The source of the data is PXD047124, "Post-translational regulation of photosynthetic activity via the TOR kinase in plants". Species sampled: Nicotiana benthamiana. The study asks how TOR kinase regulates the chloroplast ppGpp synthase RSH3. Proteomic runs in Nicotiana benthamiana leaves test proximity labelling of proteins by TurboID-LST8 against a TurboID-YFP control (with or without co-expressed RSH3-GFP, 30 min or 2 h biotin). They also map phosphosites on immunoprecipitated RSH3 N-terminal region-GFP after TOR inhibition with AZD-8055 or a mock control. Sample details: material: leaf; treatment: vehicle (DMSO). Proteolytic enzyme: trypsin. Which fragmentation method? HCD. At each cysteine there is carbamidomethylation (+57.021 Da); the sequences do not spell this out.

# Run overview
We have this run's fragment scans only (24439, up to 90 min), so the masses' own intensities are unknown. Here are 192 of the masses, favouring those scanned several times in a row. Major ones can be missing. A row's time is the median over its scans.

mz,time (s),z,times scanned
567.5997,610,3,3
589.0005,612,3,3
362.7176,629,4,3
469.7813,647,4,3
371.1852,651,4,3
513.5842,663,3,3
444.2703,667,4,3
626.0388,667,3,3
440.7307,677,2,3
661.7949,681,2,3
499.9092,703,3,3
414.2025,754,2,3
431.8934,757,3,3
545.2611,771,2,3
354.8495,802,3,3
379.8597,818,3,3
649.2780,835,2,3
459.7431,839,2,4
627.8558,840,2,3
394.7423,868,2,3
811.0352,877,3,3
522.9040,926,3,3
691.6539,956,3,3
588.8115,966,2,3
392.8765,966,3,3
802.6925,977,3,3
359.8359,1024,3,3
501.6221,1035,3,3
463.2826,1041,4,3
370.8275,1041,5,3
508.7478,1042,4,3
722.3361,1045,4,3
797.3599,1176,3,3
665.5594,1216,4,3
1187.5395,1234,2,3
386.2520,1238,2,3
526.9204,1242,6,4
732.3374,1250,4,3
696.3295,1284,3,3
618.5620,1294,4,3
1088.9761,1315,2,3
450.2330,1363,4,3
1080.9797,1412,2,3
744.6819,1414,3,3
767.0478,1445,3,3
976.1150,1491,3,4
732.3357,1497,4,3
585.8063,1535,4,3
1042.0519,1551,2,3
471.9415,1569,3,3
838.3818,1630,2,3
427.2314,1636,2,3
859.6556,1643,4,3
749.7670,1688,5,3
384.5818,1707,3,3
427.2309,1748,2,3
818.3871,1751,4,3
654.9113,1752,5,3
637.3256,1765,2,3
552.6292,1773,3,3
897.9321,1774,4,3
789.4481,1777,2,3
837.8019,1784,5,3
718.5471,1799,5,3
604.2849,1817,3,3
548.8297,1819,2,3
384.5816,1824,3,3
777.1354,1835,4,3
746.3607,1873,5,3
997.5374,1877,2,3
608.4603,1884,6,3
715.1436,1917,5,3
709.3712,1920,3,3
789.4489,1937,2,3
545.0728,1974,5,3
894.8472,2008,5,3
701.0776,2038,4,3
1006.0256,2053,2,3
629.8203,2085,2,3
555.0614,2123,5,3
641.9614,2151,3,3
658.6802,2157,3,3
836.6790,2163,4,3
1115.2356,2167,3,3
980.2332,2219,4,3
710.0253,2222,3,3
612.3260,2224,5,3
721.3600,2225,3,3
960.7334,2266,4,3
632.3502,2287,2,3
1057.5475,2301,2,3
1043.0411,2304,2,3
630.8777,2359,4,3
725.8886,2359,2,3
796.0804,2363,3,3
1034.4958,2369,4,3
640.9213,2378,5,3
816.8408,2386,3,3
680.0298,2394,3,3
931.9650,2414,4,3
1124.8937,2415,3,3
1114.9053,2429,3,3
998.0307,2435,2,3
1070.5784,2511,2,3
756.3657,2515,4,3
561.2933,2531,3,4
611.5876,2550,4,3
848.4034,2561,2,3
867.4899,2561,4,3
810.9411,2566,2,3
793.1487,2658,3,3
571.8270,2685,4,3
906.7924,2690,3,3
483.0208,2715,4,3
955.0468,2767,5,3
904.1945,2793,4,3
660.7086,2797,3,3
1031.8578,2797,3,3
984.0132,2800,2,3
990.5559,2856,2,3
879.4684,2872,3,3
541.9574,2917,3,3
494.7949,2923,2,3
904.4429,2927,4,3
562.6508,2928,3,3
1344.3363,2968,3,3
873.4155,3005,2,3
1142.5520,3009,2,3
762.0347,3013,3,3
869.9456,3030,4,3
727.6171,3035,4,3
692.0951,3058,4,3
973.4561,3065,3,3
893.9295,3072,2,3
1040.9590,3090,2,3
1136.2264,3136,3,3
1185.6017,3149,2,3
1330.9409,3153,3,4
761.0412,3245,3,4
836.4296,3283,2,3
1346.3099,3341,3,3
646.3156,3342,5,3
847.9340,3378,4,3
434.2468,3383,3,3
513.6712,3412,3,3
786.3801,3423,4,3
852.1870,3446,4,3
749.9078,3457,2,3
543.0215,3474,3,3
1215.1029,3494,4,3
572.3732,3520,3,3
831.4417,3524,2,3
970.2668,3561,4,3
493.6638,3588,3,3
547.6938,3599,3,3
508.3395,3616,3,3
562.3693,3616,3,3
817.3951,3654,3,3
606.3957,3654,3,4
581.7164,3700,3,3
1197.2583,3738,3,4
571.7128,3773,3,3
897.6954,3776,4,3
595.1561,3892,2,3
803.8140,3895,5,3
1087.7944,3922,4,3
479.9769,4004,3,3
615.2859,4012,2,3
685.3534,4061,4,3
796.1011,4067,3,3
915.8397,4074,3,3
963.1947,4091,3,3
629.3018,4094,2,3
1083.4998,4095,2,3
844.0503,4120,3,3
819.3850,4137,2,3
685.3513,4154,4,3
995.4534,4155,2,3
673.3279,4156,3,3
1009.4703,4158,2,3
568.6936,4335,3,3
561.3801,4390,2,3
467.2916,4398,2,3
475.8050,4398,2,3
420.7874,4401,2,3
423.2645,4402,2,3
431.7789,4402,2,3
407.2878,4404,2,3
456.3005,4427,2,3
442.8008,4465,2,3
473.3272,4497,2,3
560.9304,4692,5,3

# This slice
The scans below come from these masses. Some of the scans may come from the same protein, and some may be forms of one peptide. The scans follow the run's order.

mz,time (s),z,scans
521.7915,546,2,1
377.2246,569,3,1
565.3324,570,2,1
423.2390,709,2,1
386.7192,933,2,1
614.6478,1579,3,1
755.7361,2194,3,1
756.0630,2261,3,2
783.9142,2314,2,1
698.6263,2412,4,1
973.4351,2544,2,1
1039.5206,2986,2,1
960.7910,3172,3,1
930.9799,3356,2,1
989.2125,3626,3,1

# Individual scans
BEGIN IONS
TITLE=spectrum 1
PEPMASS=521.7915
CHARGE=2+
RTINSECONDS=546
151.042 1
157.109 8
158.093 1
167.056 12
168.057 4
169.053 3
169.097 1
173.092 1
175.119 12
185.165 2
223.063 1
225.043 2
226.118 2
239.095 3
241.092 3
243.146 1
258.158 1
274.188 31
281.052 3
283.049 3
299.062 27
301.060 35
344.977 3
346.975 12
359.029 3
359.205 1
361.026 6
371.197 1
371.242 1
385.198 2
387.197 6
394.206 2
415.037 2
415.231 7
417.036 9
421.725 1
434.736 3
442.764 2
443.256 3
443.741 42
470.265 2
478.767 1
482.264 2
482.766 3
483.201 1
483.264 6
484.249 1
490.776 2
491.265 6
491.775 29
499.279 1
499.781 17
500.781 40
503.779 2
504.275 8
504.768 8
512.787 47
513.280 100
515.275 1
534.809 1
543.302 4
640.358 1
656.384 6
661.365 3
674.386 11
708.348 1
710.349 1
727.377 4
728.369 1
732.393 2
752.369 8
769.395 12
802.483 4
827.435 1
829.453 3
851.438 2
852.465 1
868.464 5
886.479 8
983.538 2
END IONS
Candidate: RTERPEVR 0.99
From: 60S ribosomal protein L24-like (LOC104235770, A0A1U7XLQ7, Nicotiana sylvestris)
Peak labels:
175.119 → y1+
274.188 → y2+
656.384 → y5+
886.479 → y7+
443.741 → y7++
258.158 → b2+
387.197 → b3+
543.302 → b4+
640.358 → b5+
769.395 → b6+
385.198 → b6++
868.464 → b7+
434.736 → b7++
157.109 → y1-H2O+
158.093 → y1-NH3+
483.264 → y4-NH3+
752.369 → b6-NH3+
851.438 → b7-NH3+
359.205 → a3+
512.787 → p-H2O++
513.280 → p-NH3++
484.249 → int TERP

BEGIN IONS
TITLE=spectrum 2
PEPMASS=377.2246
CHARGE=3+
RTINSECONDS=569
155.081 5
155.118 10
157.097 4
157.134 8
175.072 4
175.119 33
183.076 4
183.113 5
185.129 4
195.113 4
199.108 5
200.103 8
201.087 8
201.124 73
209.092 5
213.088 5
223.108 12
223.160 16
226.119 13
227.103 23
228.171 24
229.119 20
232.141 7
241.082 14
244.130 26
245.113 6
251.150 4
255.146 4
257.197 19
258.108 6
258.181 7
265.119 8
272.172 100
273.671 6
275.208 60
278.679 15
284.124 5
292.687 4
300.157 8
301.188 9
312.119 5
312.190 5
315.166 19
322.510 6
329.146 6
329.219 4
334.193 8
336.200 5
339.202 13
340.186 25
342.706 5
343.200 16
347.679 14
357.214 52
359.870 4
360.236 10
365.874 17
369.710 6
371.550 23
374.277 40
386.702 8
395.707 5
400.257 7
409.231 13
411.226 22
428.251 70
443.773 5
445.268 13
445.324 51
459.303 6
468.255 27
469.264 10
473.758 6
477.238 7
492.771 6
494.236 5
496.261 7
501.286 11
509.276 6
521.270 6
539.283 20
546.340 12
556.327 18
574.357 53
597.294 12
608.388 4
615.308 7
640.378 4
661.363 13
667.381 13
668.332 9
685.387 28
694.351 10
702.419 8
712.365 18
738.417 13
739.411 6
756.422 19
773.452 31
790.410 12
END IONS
Candidate: KDIAQEAVKK 0.99
From: 60S ribosomal protein L24-like (LOC104235770, A0A1U7XLQ7, Nicotiana sylvestris)
Peak labels:
275.208 → y2+
374.277 → y3+
223.160 → y4++
574.357 → y5+
702.419 → y6+
773.452 → y7+
443.773 → y8++
501.286 → y9++
244.130 → b2+
357.214 → b3+
428.251 → b4+
257.197 → y2-H2O+
258.181 → y2-NH3+
278.679 → y5-H2O++
685.387 → y6-NH3+
342.706 → y6-H2O++
343.200 → y6-NH3++
756.422 → y7-NH3+
492.771 → y9-NH3++
226.119 → b2-H2O+
227.103 → b2-NH3+
339.202 → b3-H2O+
340.186 → b3-NH3+
411.226 → b4-NH3+
539.283 → b5-NH3+
668.332 → b6-NH3+
329.219 → a3+
400.257 → a4+
371.550 → p-NH3+++
157.134 → int IA-CO
183.076 → int EA-H2O
185.129 → int IA
200.103 → int AQ
201.087 → int EA
201.124 → int DI-CO
228.171 → int VK
229.119 → int DI
258.108 → int QE
300.157 → int DIA
329.146 → int AQE

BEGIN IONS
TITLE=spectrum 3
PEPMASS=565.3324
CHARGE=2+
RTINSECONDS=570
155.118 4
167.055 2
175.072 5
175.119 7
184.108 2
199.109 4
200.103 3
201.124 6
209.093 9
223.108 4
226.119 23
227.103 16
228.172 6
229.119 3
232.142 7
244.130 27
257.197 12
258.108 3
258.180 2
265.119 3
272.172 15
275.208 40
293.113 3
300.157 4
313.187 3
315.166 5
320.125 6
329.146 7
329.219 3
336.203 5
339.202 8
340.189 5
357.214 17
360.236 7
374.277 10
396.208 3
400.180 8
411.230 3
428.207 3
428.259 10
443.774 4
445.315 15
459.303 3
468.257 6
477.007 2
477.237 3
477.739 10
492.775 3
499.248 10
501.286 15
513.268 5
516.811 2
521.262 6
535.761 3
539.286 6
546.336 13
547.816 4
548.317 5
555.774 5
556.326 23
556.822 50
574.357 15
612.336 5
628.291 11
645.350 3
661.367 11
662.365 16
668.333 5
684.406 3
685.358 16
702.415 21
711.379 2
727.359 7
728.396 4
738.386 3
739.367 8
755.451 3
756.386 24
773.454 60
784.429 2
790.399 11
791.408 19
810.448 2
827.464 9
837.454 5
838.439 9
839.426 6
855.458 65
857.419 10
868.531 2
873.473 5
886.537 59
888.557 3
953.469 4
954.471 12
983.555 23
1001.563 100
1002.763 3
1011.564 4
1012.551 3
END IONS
Same neutral mass as scan 2, at another charge and at about the same time. Recurring here: that scan's b3+, y2+, y3+, y5+, y6+, y7+, y8++ and y9++.
Candidate: KDIAQEAVKK 0.99
From: 60S ribosomal protein L24-like (LOC104235770, A0A1U7XLQ7, Nicotiana sylvestris)
Peak labels:
275.208 → y2+
374.277 → y3+
445.315 → y4+
574.357 → y5+
702.415 → y6+
773.454 → y7+
886.537 → y8+
443.774 → y8++
1001.563 → y9+
501.286 → y9++
244.130 → b2+
357.214 → b3+
685.358 → b6+
756.386 → b7+
855.458 → b8+
983.555 → b9+
257.197 → y2-H2O+
258.180 → y2-NH3+
684.406 → y6-H2O+
868.531 → y8-H2O+
492.775 → y9-NH3++
226.119 → b2-H2O+
227.103 → b2-NH3+
339.202 → b3-H2O+
340.189 → b3-NH3+
539.286 → b5-NH3+
668.333 → b6-NH3+
738.386 → b7-H2O+
739.367 → b7-NH3+
837.454 → b8-H2O+
838.439 → b8-NH3+
329.219 → a3+
728.396 → a7+
827.464 → a8+
556.326 → p-H2O++
556.822 → p-NH3++
200.103 → int AQ
201.124 → int DI-CO
228.172 → int VK
229.119 → int DI
258.108 → int QE
300.157 → int DIA
313.187 → int IAQ
329.146 → int AQE
400.180 → int AQEA

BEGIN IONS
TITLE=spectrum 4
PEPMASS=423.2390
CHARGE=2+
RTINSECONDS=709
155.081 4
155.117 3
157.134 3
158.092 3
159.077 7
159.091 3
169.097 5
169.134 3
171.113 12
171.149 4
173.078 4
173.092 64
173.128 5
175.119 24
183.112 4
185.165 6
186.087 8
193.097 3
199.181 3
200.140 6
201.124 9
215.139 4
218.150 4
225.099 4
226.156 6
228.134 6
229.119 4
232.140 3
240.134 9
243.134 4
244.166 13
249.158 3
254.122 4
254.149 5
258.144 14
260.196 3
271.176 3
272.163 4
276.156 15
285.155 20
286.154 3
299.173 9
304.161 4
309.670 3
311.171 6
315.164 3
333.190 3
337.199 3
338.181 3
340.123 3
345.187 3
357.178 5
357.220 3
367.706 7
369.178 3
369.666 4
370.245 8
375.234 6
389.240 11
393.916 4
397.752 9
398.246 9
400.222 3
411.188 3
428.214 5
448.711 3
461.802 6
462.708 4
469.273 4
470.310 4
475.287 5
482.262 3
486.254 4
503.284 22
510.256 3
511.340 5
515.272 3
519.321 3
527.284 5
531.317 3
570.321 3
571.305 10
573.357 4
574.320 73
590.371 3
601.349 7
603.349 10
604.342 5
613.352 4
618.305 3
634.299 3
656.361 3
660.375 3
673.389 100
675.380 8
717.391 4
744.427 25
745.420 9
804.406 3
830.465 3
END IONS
Candidate: TAVANLEK 0.99
From: Pre-mRNA-splicing factor 38 (LOC104224996, A0A1U7W4T8, Nicotiana sylvestris)
Peak labels:
276.156 → y2+
389.240 → y3+
503.284 → y4+
574.320 → y5+
673.389 → y6+
337.199 → y6++
744.427 → y7+
173.092 → b2+
272.163 → b3+
570.321 → b6+
258.144 → y2-H2O+
486.254 → y4-NH3+
656.361 → y6-NH3+
155.081 → b2-H2O+
254.149 → b3-H2O+
244.166 → a3+
158.092 → int AN-CO
171.113 → int AV
186.087 → int AN
200.140 → int NL-CO
215.139 → int LE-CO
228.134 → int NL
243.134 → int LE
285.155 → int VAN
299.173 → int ANL
357.178 → int NLE
428.214 → int ANLE

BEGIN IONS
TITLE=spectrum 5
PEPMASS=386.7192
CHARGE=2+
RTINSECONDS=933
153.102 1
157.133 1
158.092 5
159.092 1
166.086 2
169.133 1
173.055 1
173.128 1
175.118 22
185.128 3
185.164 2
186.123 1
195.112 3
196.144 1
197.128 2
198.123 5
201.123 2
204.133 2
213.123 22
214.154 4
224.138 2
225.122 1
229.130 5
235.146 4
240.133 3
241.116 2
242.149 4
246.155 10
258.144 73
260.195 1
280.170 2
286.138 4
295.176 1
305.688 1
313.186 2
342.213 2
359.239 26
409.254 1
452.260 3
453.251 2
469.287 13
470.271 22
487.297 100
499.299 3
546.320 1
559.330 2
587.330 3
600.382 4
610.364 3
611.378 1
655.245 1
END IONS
Candidate: STPQIAR 0.40
From: Probable WRKY transcription factor 4 (LOC104240872, A0A1U7XT17, Nicotiana sylvestris), if the peptide is right
Peak labels:
175.118 → y1+
246.155 → y2+
359.239 → y3+
487.297 → y4+
286.138 → b3+
158.092 → y1-NH3+
229.130 → y2-NH3+
342.213 → y3-NH3+
469.287 → y4-H2O+
470.271 → y4-NH3+
258.144 → a3+
157.133 → int IA-CO
185.128 → int IA
214.154 → int QI-CO
242.149 → int QI
313.186 → int QIA

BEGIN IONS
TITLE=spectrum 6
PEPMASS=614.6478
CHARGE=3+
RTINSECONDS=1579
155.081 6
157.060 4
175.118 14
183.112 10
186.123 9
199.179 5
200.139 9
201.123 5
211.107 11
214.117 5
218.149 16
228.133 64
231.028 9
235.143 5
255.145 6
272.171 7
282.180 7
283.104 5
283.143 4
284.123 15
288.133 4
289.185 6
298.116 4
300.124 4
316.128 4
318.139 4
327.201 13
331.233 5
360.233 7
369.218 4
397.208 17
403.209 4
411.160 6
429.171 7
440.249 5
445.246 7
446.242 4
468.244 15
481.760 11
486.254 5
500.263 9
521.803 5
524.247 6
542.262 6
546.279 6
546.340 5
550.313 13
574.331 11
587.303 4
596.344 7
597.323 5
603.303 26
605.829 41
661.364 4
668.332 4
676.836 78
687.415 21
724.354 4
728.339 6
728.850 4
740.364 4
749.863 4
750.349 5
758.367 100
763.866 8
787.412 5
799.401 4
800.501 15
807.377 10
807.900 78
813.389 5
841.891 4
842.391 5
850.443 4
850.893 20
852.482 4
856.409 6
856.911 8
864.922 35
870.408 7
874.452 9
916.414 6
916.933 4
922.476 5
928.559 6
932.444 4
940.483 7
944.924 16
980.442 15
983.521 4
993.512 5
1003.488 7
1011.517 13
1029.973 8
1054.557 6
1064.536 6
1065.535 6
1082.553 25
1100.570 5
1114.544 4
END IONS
Candidate: INVYFNEASGGRYVPR 0.99
From: a variant or close relative of Tubulin beta chain (LOC104220410, A0A1U7VT94, Nicotiana sylvestris)
Peak labels:
175.118 → y1+
272.171 → y2+
186.123 → y3++
446.242 → y8++
481.760 → y9++
546.279 → y10++
603.303 → y11++
676.836 → y12++
758.367 → y13++
807.900 → y14++
864.922 → y15++
228.133 → b2+
327.201 → b3+
255.145 → y2-NH3+
787.412 → y7-NH3+
874.452 → y8-NH3+
856.409 → y15-NH3++
211.107 → b2-NH3+
200.139 → a2+
214.117 → int NV
524.247 → int NVYF
856.911 → y15-NH3++ iso1

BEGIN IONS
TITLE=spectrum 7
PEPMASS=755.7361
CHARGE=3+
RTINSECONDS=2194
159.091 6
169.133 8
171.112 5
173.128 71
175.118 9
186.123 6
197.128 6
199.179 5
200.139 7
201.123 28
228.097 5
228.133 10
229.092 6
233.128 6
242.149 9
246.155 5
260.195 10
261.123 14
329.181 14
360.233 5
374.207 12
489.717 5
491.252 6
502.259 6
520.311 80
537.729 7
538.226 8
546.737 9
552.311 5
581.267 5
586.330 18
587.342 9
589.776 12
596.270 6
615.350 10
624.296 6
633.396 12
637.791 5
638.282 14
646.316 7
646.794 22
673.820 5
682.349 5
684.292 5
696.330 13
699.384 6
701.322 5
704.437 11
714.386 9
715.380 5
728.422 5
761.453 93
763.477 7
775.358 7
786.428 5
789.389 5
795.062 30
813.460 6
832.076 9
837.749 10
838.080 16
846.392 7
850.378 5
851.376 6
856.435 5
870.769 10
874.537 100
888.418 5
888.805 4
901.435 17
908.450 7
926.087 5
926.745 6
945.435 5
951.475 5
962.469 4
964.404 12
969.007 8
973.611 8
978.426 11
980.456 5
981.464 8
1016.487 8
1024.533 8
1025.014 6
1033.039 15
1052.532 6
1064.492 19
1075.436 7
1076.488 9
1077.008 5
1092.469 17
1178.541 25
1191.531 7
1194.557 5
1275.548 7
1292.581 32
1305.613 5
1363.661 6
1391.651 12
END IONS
Candidate: TVQVDRSDYNNVIGALPYLK 0.99
From: 50S ribosomal protein L35 (LOC104246457, A0A1U7YMV5, Nicotiana sylvestris)
Peak labels:
260.195 → y2+
520.311 → y4+
633.396 → y5+
704.437 → y6+
761.453 → y7+
874.537 → y8+
973.611 → y9+
969.007 → y17++
1033.039 → y18++
201.123 → b2+
329.181 → b3+
901.435 → b8+
1064.492 → b9+
1178.541 → b10+
589.776 → b10++
1292.581 → b11+
646.794 → b11++
1391.651 → b12+
696.330 → b12++
682.349 → b6-NH3+
1275.548 → b11-NH3+
637.791 → b11-H2O++
638.282 → b11-NH3++
173.128 → a2+
1363.661 → a12+
171.112 → int IG
200.139 → int VQ-CO
228.133 → int VQ
229.092 → int NN
233.128 → int PY-CO
242.149 → int IGA
261.123 → int PY
374.207 → int LPY

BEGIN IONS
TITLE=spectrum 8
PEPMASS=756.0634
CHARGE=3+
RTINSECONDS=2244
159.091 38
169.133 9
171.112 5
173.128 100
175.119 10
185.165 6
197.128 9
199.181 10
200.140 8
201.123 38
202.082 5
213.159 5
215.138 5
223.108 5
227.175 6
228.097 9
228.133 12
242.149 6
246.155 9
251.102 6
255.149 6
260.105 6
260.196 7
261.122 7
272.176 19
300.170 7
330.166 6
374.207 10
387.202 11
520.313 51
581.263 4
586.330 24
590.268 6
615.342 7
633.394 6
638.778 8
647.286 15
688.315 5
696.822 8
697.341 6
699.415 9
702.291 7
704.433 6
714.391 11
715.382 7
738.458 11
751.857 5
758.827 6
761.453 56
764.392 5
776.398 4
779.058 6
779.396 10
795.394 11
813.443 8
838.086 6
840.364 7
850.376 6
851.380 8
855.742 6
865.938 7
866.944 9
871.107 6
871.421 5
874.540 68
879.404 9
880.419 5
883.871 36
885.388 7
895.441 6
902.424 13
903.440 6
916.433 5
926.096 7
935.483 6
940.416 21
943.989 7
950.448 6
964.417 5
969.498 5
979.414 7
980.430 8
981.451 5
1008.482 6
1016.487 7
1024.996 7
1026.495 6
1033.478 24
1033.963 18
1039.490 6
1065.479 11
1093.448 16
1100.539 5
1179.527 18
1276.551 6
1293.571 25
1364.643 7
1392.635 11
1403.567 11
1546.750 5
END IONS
Against scan 7, this peptide measures about 0.98 Da heavier. Recurring here: that scan's b2+, y2+, y4+, y5+, y6+, y7+ and y8+. Shifted by that mass, divided by the ion's charge: that scan's b3+ to 330.166, b8+ to 902.424, b9+ to 1065.479, b10+ to 1179.527, b10++ to 590.268.
Candidate: TVQ[Deamidated]VDRSDYNNVIGALPYLK 0.95
From: 50S ribosomal protein L35 (LOC104246457, A0A1U7YMV5, Nicotiana sylvestris)
Peak labels:
260.196 → y2+
520.313 → y4+
633.394 → y5+
704.433 → y6+
761.453 → y7+
874.540 → y8+
201.123 → b2+
330.166 → b3+
902.424 → b8+
1065.479 → b9+
1179.527 → b10+
590.268 → b10++
1293.571 → b11+
647.286 → b11++
1392.635 → b12+
696.822 → b12++
885.388 → b8-NH3+
581.263 → b10-H2O++
1276.551 → b11-NH3+
638.778 → b11-NH3++
688.315 → b12-NH3++
173.128 → a2+
1364.643 → a12+
171.112 → int IG
185.165 → int VI-CO
213.159 → int VI
242.149 → int IGA
261.122 → int PY
374.207 → int LPY

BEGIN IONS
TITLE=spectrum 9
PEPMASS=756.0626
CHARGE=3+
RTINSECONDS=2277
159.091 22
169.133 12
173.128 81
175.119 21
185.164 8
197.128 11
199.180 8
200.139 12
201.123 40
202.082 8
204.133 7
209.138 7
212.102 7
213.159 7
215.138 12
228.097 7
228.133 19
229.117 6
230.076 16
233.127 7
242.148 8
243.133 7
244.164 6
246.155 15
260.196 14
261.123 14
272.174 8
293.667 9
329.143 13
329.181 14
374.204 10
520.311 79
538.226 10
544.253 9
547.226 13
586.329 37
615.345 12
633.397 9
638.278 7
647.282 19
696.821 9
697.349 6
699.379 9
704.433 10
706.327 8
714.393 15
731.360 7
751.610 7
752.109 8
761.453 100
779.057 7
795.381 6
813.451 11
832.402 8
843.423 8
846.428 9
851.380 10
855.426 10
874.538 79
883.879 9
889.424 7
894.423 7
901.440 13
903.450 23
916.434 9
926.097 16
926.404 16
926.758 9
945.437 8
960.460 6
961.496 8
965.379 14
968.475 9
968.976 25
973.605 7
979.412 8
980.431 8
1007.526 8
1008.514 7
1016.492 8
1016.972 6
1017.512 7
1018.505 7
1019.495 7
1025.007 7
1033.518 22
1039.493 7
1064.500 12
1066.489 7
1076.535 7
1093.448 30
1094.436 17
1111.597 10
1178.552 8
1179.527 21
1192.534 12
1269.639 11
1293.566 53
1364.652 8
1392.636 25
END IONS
The same precursor as scan 8. A modification may sit on another residue here, which would move the fragments between the two sites. The peaks in common include that scan's b12+, b12++, y2+, y4+, y5+, y6+, y7+ and y8+.
Candidate: TVQVDRSDYN[Deamidated]NVIGALPYLK 0.85; else TVQVDRSDYNN[Deamidated]VIGALPYLK 0.10
Same sequence; the site is what is uncertain.
From: 50S ribosomal protein L35 (LOC104246457, A0A1U7YMV5, Nicotiana sylvestris)
Peak labels, taking the likeliest candidate:
260.196 → y2+
520.311 → y4+
633.397 → y5+
704.433 → y6+
761.453 → y7+
874.538 → y8+
973.605 → y9+
201.123 → b2+
329.181 → b3+
699.379 → b6+
901.440 → b8+
1064.500 → b9+
1179.527 → b10+
1293.566 → b11+
647.282 → b11++
1392.636 → b12+
696.821 → b12++
1025.007 → y18-NH3++
638.278 → b11-H2O++
173.128 → a2+
185.164 → int VI-CO
200.139 → int VQ-CO
202.082 → int N[Deamidated]N-CO
213.159 → int VI
228.133 → int VQ
230.076 → int N[Deamidated]N
233.127 → int PY-CO
242.148 → int IGA
261.123 → int PY
329.143 → int N[Deamidated]NV
374.204 → int LPY

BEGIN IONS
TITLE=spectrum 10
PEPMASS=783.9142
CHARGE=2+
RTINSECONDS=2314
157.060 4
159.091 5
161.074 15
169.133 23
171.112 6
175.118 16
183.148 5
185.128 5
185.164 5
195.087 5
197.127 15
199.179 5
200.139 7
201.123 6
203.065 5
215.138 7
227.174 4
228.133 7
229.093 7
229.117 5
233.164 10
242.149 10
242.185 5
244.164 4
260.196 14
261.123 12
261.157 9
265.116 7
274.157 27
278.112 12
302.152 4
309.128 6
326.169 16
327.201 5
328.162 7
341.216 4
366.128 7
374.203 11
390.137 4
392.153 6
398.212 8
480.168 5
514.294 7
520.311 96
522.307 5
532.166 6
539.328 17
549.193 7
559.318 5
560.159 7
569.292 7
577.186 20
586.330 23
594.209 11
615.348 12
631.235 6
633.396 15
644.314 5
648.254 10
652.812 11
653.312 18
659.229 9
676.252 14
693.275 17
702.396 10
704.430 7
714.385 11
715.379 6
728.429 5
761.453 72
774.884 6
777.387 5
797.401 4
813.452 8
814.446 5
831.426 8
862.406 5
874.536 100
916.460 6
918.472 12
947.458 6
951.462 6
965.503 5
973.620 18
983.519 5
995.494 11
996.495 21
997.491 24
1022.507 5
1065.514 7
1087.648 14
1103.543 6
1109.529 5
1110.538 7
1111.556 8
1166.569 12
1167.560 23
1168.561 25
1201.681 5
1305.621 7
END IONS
Against scan 7, this peptide measures about 698.37 Da lighter. Recurring here: that scan's y2+, y4+, y5+, y6+, y7+ and y8+. Moved by the same mass: that scan's b8+ to 203.065 (b2+ here), b9+ to 366.128 (b3+ here), b10+ to 480.168 (b4+ here), b11+ to 594.209 (b5+ here), b12+ to 693.275 (b6+ here).
Candidate: SDYNNVIGALPYLK 0.99
From: 50S ribosomal protein L35 (LOC104246457, A0A1U7YMV5, Nicotiana sylvestris)
Peak labels:
260.196 → y2+
520.311 → y4+
633.396 → y5+
704.430 → y6+
761.453 → y7+
874.536 → y8+
1087.648 → y10+
1201.681 → y11+
203.065 → b2+
366.128 → b3+
480.168 → b4+
594.209 → b5+
693.275 → b6+
242.185 → y2-H2O+
577.186 → b5-NH3+
676.252 → b6-NH3+
242.149 → int IGA
327.201 → int NVI
328.162 → int NNV
341.216 → int VIGA
374.203 → int LPY
392.153 → int YNN

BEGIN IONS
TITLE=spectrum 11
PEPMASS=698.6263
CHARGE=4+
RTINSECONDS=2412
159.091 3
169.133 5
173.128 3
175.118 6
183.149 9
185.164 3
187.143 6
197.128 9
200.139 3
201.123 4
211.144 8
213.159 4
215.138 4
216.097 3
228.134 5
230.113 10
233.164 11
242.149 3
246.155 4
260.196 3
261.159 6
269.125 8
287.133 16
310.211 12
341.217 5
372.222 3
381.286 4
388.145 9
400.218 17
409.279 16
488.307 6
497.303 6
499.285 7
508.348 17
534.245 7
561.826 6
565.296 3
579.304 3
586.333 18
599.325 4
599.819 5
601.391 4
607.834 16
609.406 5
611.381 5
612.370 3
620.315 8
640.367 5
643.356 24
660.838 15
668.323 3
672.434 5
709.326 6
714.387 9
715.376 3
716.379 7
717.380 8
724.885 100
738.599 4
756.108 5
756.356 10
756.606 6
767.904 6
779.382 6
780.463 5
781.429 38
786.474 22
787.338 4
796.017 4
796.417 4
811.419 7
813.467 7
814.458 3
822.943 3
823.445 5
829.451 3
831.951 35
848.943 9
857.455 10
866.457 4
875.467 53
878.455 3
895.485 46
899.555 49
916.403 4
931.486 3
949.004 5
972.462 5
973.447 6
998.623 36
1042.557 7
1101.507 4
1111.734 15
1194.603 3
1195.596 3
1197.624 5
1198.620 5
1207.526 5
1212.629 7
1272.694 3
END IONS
Candidate: VPIVVTGNDFSTLYAPLIRDGRMEK 0.75
Peak labels:
620.315 → y5+
607.834 → y10++
643.356 → y11++
724.885 → y12++
781.429 → y13++
831.951 → y14++
875.467 → y15++
949.004 → y16++
197.128 → b2+
310.211 → b3+
409.279 → b4+
508.348 → b5+
780.463 → b8+
895.485 → b9+
1042.557 → b10+
1197.624 → y10-NH3+
599.325 → y10-NH3++
716.379 → y12-NH3++
822.943 → y14-H2O++
823.445 → y14-NH3++
866.457 → y15-H2O++
878.455 → b9-NH3+
1212.629 → b12-H2O+
169.133 → a2+
381.286 → a4+
173.128 → int VT-CO
183.149 → int PI-CO
185.164 → int IV-CO
187.143 → int TL-CO
201.123 → int VT
211.144 → int PI
213.159 → int IV
215.138 → int TL
388.145 → int TGND
1198.620 → y10-NH3+ iso1

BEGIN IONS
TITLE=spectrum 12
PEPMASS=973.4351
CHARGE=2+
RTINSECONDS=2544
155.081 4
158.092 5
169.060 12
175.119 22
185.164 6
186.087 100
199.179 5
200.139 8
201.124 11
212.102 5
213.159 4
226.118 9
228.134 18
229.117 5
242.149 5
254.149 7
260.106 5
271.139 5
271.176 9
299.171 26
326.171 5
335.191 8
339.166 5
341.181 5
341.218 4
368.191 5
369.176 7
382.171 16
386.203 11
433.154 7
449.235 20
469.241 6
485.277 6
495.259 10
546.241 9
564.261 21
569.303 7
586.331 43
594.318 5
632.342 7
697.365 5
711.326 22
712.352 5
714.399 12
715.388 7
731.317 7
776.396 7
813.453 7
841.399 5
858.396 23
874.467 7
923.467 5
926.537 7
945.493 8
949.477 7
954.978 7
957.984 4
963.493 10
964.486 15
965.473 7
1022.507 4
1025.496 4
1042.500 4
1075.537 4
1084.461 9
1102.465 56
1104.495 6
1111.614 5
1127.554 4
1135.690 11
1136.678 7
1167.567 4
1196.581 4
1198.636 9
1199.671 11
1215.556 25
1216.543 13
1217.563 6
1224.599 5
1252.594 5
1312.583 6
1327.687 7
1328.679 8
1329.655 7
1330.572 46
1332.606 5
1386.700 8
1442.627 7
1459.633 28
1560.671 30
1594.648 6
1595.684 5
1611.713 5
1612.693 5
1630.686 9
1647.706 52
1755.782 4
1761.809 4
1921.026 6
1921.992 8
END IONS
Candidate: ANISTEDIEDFFDNSTK 0.99
From: Ribosome biogenesis protein NOP53 (LOC104249249, A0A1U7YYY5, Nicotiana sylvestris)
Peak labels:
335.191 → y3+
449.235 → y4+
564.261 → y5+
711.326 → y6+
858.396 → y7+
1102.465 → y9+
1215.556 → y10+
1330.572 → y11+
1459.633 → y12+
1560.671 → y13+
1647.706 → y14+
186.087 → b2+
299.171 → b3+
386.203 → b4+
731.317 → b7+
1084.461 → y9-H2O+
1312.583 → y11-H2O+
1630.686 → y14-NH3+
169.060 → b2-NH3+
368.191 → b4-H2O+
369.176 → b4-NH3+
469.241 → b5-H2O+
1594.648 → b14-NH3+
158.092 → a2+
271.176 → a3+
200.139 → int NI-CO
201.124 → int IS
228.134 → int NI
229.117 → int DI
433.154 → int STED

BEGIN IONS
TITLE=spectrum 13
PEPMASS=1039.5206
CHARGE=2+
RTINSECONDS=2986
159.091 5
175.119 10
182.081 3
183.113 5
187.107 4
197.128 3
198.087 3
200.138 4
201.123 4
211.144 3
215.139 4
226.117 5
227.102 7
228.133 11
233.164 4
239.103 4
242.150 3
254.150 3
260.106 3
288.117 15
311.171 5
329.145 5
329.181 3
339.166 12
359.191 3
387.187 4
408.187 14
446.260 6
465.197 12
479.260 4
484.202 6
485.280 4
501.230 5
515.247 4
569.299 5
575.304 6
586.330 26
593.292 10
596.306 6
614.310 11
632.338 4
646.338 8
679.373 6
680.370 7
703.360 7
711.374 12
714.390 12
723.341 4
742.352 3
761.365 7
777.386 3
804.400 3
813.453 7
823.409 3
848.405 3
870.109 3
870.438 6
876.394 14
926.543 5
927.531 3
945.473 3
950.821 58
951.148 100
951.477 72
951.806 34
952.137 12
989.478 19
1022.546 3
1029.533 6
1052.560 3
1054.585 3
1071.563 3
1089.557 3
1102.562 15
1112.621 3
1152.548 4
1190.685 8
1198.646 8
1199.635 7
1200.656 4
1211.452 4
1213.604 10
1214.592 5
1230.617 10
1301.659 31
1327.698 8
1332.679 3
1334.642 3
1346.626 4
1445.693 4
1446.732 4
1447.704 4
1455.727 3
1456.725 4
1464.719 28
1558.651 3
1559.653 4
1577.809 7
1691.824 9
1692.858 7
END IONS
Candidate: TADVNLYAQLIDDAEGLEK 0.99
From: a variant or close relative of Importin subunit alpha (A1YUL9, Nicotiana benthamiana)
Peak labels:
446.260 → y4+
575.304 → y5+
646.338 → y6+
761.365 → y7+
876.394 → y8+
989.478 → y9+
1102.562 → y10+
1230.617 → y11+
1301.659 → y12+
1464.719 → y13+
1577.809 → y14+
288.117 → b3+
387.187 → b4+
501.230 → b5+
614.310 → b6+
777.386 → b7+
848.405 → b8+
1089.557 → b10+
1213.604 → y11-NH3+
1447.704 → y13-NH3+
484.202 → b5-NH3+
596.306 → b6-H2O+
359.191 → a4+
329.145 → int DVN

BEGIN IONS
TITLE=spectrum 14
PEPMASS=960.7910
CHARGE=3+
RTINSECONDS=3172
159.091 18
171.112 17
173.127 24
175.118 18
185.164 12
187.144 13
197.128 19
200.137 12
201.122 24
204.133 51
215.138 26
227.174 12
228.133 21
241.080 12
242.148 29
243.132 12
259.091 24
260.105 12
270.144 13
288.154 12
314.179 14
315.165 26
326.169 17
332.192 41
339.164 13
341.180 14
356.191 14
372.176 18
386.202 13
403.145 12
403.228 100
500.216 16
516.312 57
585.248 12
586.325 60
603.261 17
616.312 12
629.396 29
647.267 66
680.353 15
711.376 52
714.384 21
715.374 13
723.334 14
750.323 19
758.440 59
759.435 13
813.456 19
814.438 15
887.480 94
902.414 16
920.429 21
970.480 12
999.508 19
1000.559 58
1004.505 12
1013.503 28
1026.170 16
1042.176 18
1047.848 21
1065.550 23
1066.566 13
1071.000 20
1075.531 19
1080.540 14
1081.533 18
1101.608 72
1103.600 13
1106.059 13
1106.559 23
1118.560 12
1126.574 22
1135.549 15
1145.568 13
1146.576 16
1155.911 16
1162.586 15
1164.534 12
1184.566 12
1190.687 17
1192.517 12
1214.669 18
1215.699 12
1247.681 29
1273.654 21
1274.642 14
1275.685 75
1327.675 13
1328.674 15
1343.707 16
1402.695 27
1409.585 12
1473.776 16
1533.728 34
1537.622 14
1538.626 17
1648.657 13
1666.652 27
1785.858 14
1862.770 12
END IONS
Candidate: SLSAEDFGLEDDEEELTLEEILAQGK 0.99
From: Protein THALLO isoform X1 (LOC107811333, A0A1S4BS60, Nicotiana tabacum)
Peak labels:
204.133 → y2+
332.192 → y3+
403.228 → y4+
516.312 → y5+
629.396 → y6+
758.440 → y7+
887.480 → y8+
1000.559 → y9+
1101.608 → y10+
201.122 → b2+
288.154 → b3+
603.261 → b6+
750.323 → b7+
920.429 → b9+
1537.622 → b14+
1666.652 → b15+
314.179 → y3-H2O+
315.165 → y3-NH3+
386.202 → y4-NH3+
270.144 → b3-H2O+
341.180 → b4-H2O+
585.248 → b6-H2O+
902.414 → b9-H2O+
1648.657 → b15-H2O+
1862.770 → b17-H2O+
173.127 → a2+
372.176 → int EEL
403.145 → int SAED
1538.626 → b14+ iso1

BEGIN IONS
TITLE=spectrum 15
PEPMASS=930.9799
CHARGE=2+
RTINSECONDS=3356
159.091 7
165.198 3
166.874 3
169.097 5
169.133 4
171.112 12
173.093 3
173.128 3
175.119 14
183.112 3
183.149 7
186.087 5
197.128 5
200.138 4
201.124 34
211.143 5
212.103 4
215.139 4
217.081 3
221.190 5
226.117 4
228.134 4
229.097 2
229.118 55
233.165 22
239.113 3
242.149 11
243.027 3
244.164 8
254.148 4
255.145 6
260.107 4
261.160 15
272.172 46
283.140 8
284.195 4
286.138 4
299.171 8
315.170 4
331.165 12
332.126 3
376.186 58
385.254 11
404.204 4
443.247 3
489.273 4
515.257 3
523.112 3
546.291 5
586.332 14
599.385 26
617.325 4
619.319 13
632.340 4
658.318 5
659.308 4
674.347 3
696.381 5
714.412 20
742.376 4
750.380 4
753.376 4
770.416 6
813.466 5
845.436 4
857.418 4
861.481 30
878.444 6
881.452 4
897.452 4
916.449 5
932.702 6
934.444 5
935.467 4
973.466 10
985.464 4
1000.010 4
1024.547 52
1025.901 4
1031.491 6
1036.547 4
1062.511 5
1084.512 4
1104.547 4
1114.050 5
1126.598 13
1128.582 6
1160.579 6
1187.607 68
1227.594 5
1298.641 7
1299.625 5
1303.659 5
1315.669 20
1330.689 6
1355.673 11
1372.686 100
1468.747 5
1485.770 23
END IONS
Candidate: DLFLGQYYFDTLLPR 0.99
From: Pre-mRNA-splicing factor 38 (LOC104224996, A0A1U7W4T8, Nicotiana sylvestris)
Peak labels:
175.119 → y1+
272.172 → y2+
385.254 → y3+
599.385 → y5+
714.412 → y6+
861.481 → y7+
1024.547 → y8+
1187.607 → y9+
1315.669 → y10+
1372.686 → y11+
1485.770 → y12+
229.118 → b2+
376.186 → b3+
489.273 → b4+
546.291 → b5+
674.347 → b6+
255.145 → y2-NH3+
1298.641 → y10-NH3+
1468.747 → y12-NH3+
201.124 → a2+
171.112 → int LG
183.149 → int LP-CO
186.087 → int GQ
197.128 → int TL-H2O
211.143 → int LP
215.139 → int TL
217.081 → int DT
233.165 → int LF-CO
261.160 → int LF
299.171 → int LGQ
443.247 → int DTLL

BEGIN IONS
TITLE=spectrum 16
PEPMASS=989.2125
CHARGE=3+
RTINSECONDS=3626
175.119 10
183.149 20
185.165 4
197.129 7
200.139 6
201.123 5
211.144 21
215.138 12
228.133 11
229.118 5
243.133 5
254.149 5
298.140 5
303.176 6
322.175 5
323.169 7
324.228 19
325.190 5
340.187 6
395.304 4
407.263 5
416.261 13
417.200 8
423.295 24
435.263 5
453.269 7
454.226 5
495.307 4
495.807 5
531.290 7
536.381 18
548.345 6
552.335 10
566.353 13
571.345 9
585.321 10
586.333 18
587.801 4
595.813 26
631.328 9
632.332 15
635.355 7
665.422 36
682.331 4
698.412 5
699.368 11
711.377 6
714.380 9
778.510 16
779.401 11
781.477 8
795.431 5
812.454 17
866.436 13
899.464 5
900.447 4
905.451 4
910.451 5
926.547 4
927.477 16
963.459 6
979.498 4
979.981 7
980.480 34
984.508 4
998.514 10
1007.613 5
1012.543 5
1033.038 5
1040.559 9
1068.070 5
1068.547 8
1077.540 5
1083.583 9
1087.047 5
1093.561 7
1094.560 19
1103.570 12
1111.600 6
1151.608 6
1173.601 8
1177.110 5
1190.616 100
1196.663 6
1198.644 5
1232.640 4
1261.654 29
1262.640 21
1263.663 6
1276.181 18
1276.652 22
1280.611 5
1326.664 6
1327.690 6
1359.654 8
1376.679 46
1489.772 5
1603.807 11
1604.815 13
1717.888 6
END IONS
Candidate: EIPLLVLPSSSLLNLDAPLNSFTDLQR 0.99
From: Uncharacterized protein LOC104243764 (LOC104243764, A0A1U7Y5S4, Nicotiana sylvestris)
Peak labels:
175.119 → y1+
303.176 → y2+
416.261 → y3+
531.290 → y4+
632.332 → y5+
779.401 → y6+
866.436 → y7+
980.480 → y8+
1093.561 → y9+
1190.616 → y10+
595.813 → y10++
1261.654 → y11+
631.328 → y11++
1376.679 → y12+
1489.772 → y13+
1603.807 → y14+
1094.560 → y20++
243.133 → b2+
340.187 → b3+
453.269 → b4+
566.353 → b5+
665.422 → b6+
778.510 → b7+
963.459 → y8-NH3+
1173.601 → y10-NH3+
1359.654 → y12-NH3+
322.175 → b3-H2O+
435.263 → b4-H2O+
548.345 → b5-H2O+
215.138 → a2+
183.149 → int IP-CO
200.139 → int LN-CO
201.123 → int SL
211.144 → int IP
228.133 → int LN
229.118 → int LD
324.228 → int IPL
423.295 → int PLLV
536.381 → int PLLVL
585.321 → int PSSSLL
1604.815 → y14+ iso1

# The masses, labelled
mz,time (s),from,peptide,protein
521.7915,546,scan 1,RTERPEVR,60S ribosomal protein L24-like (A0A1U7XLQ7)
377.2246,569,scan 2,KDIAQEAVKK,60S ribosomal protein L24-like (A0A1U7XLQ7)
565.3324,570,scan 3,KDIAQEAVKK,60S ribosomal protein L24-like (A0A1U7XLQ7)
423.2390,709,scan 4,TAVANLEK,Pre-mRNA-splicing factor 38 (A0A1U7W4T8)
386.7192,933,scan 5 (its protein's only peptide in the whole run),STPQIAR (only a guess),"Probable WRKY transcription factor 4 (A0A1U7XT17), if the peptide is right (rests on one peptide)"
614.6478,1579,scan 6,INVYFNEASGGRYVPR,a variant or close relative of Tubulin beta chain (A0A1U7VT94)
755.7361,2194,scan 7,TVQVDRSDYNNVIGALPYLK,50S ribosomal protein L35 (A0A1U7YMV5)
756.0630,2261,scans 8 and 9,TVQ[Deamidated]VDRSDYNNVIGALPYLK,50S ribosomal protein L35 (A0A1U7YMV5)
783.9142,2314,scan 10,SDYNNVIGALPYLK,50S ribosomal protein L35 (A0A1U7YMV5)
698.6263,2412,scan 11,VPIVVTGNDFSTLYAPLIRDGRMEK (uncertain),-
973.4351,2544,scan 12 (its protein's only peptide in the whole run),ANISTEDIEDFFDNSTK,Ribosome biogenesis protein NOP53 (A0A1U7YYY5) (rests on one peptide)
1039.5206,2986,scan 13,TADVNLYAQLIDDAEGLEK,a variant or close relative of Importin subunit alpha (A1YUL9)
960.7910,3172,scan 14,SLSAEDFGLEDDEEELTLEEILAQGK,Protein THALLO isoform X1 (A0A1S4BS60)
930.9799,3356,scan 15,DLFLGQYYFDTLLPR,Pre-mRNA-splicing factor 38 (A0A1U7W4T8)
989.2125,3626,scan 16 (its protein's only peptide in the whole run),EIPLLVLPSSSLLNLDAPLNSFTDLQR,Uncharacterized protein LOC104243764 (A0A1U7Y5S4) (rests on one peptide)

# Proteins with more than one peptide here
- Scans 1, 2 and 3: 2 peptides of 60S ribosomal protein L24-like (LOC104235770, A0A1U7XLQ7, Nicotiana sylvestris). These scans cover residues 63-72 and 97-104 of its 164 residues.
- Scans 4 and 15: 2 peptides of Pre-mRNA-splicing factor 38 (LOC104224996, A0A1U7W4T8, Nicotiana sylvestris). These scans cover residues 143-157 and 165-172 of its 435 residues.
- Scans 7, 8, 9 and 10: 2 peptides of 50S ribosomal protein L35 (LOC104246457, A0A1U7YMV5, Nicotiana sylvestris). These scans cover residues 131-150 of its 155 residues.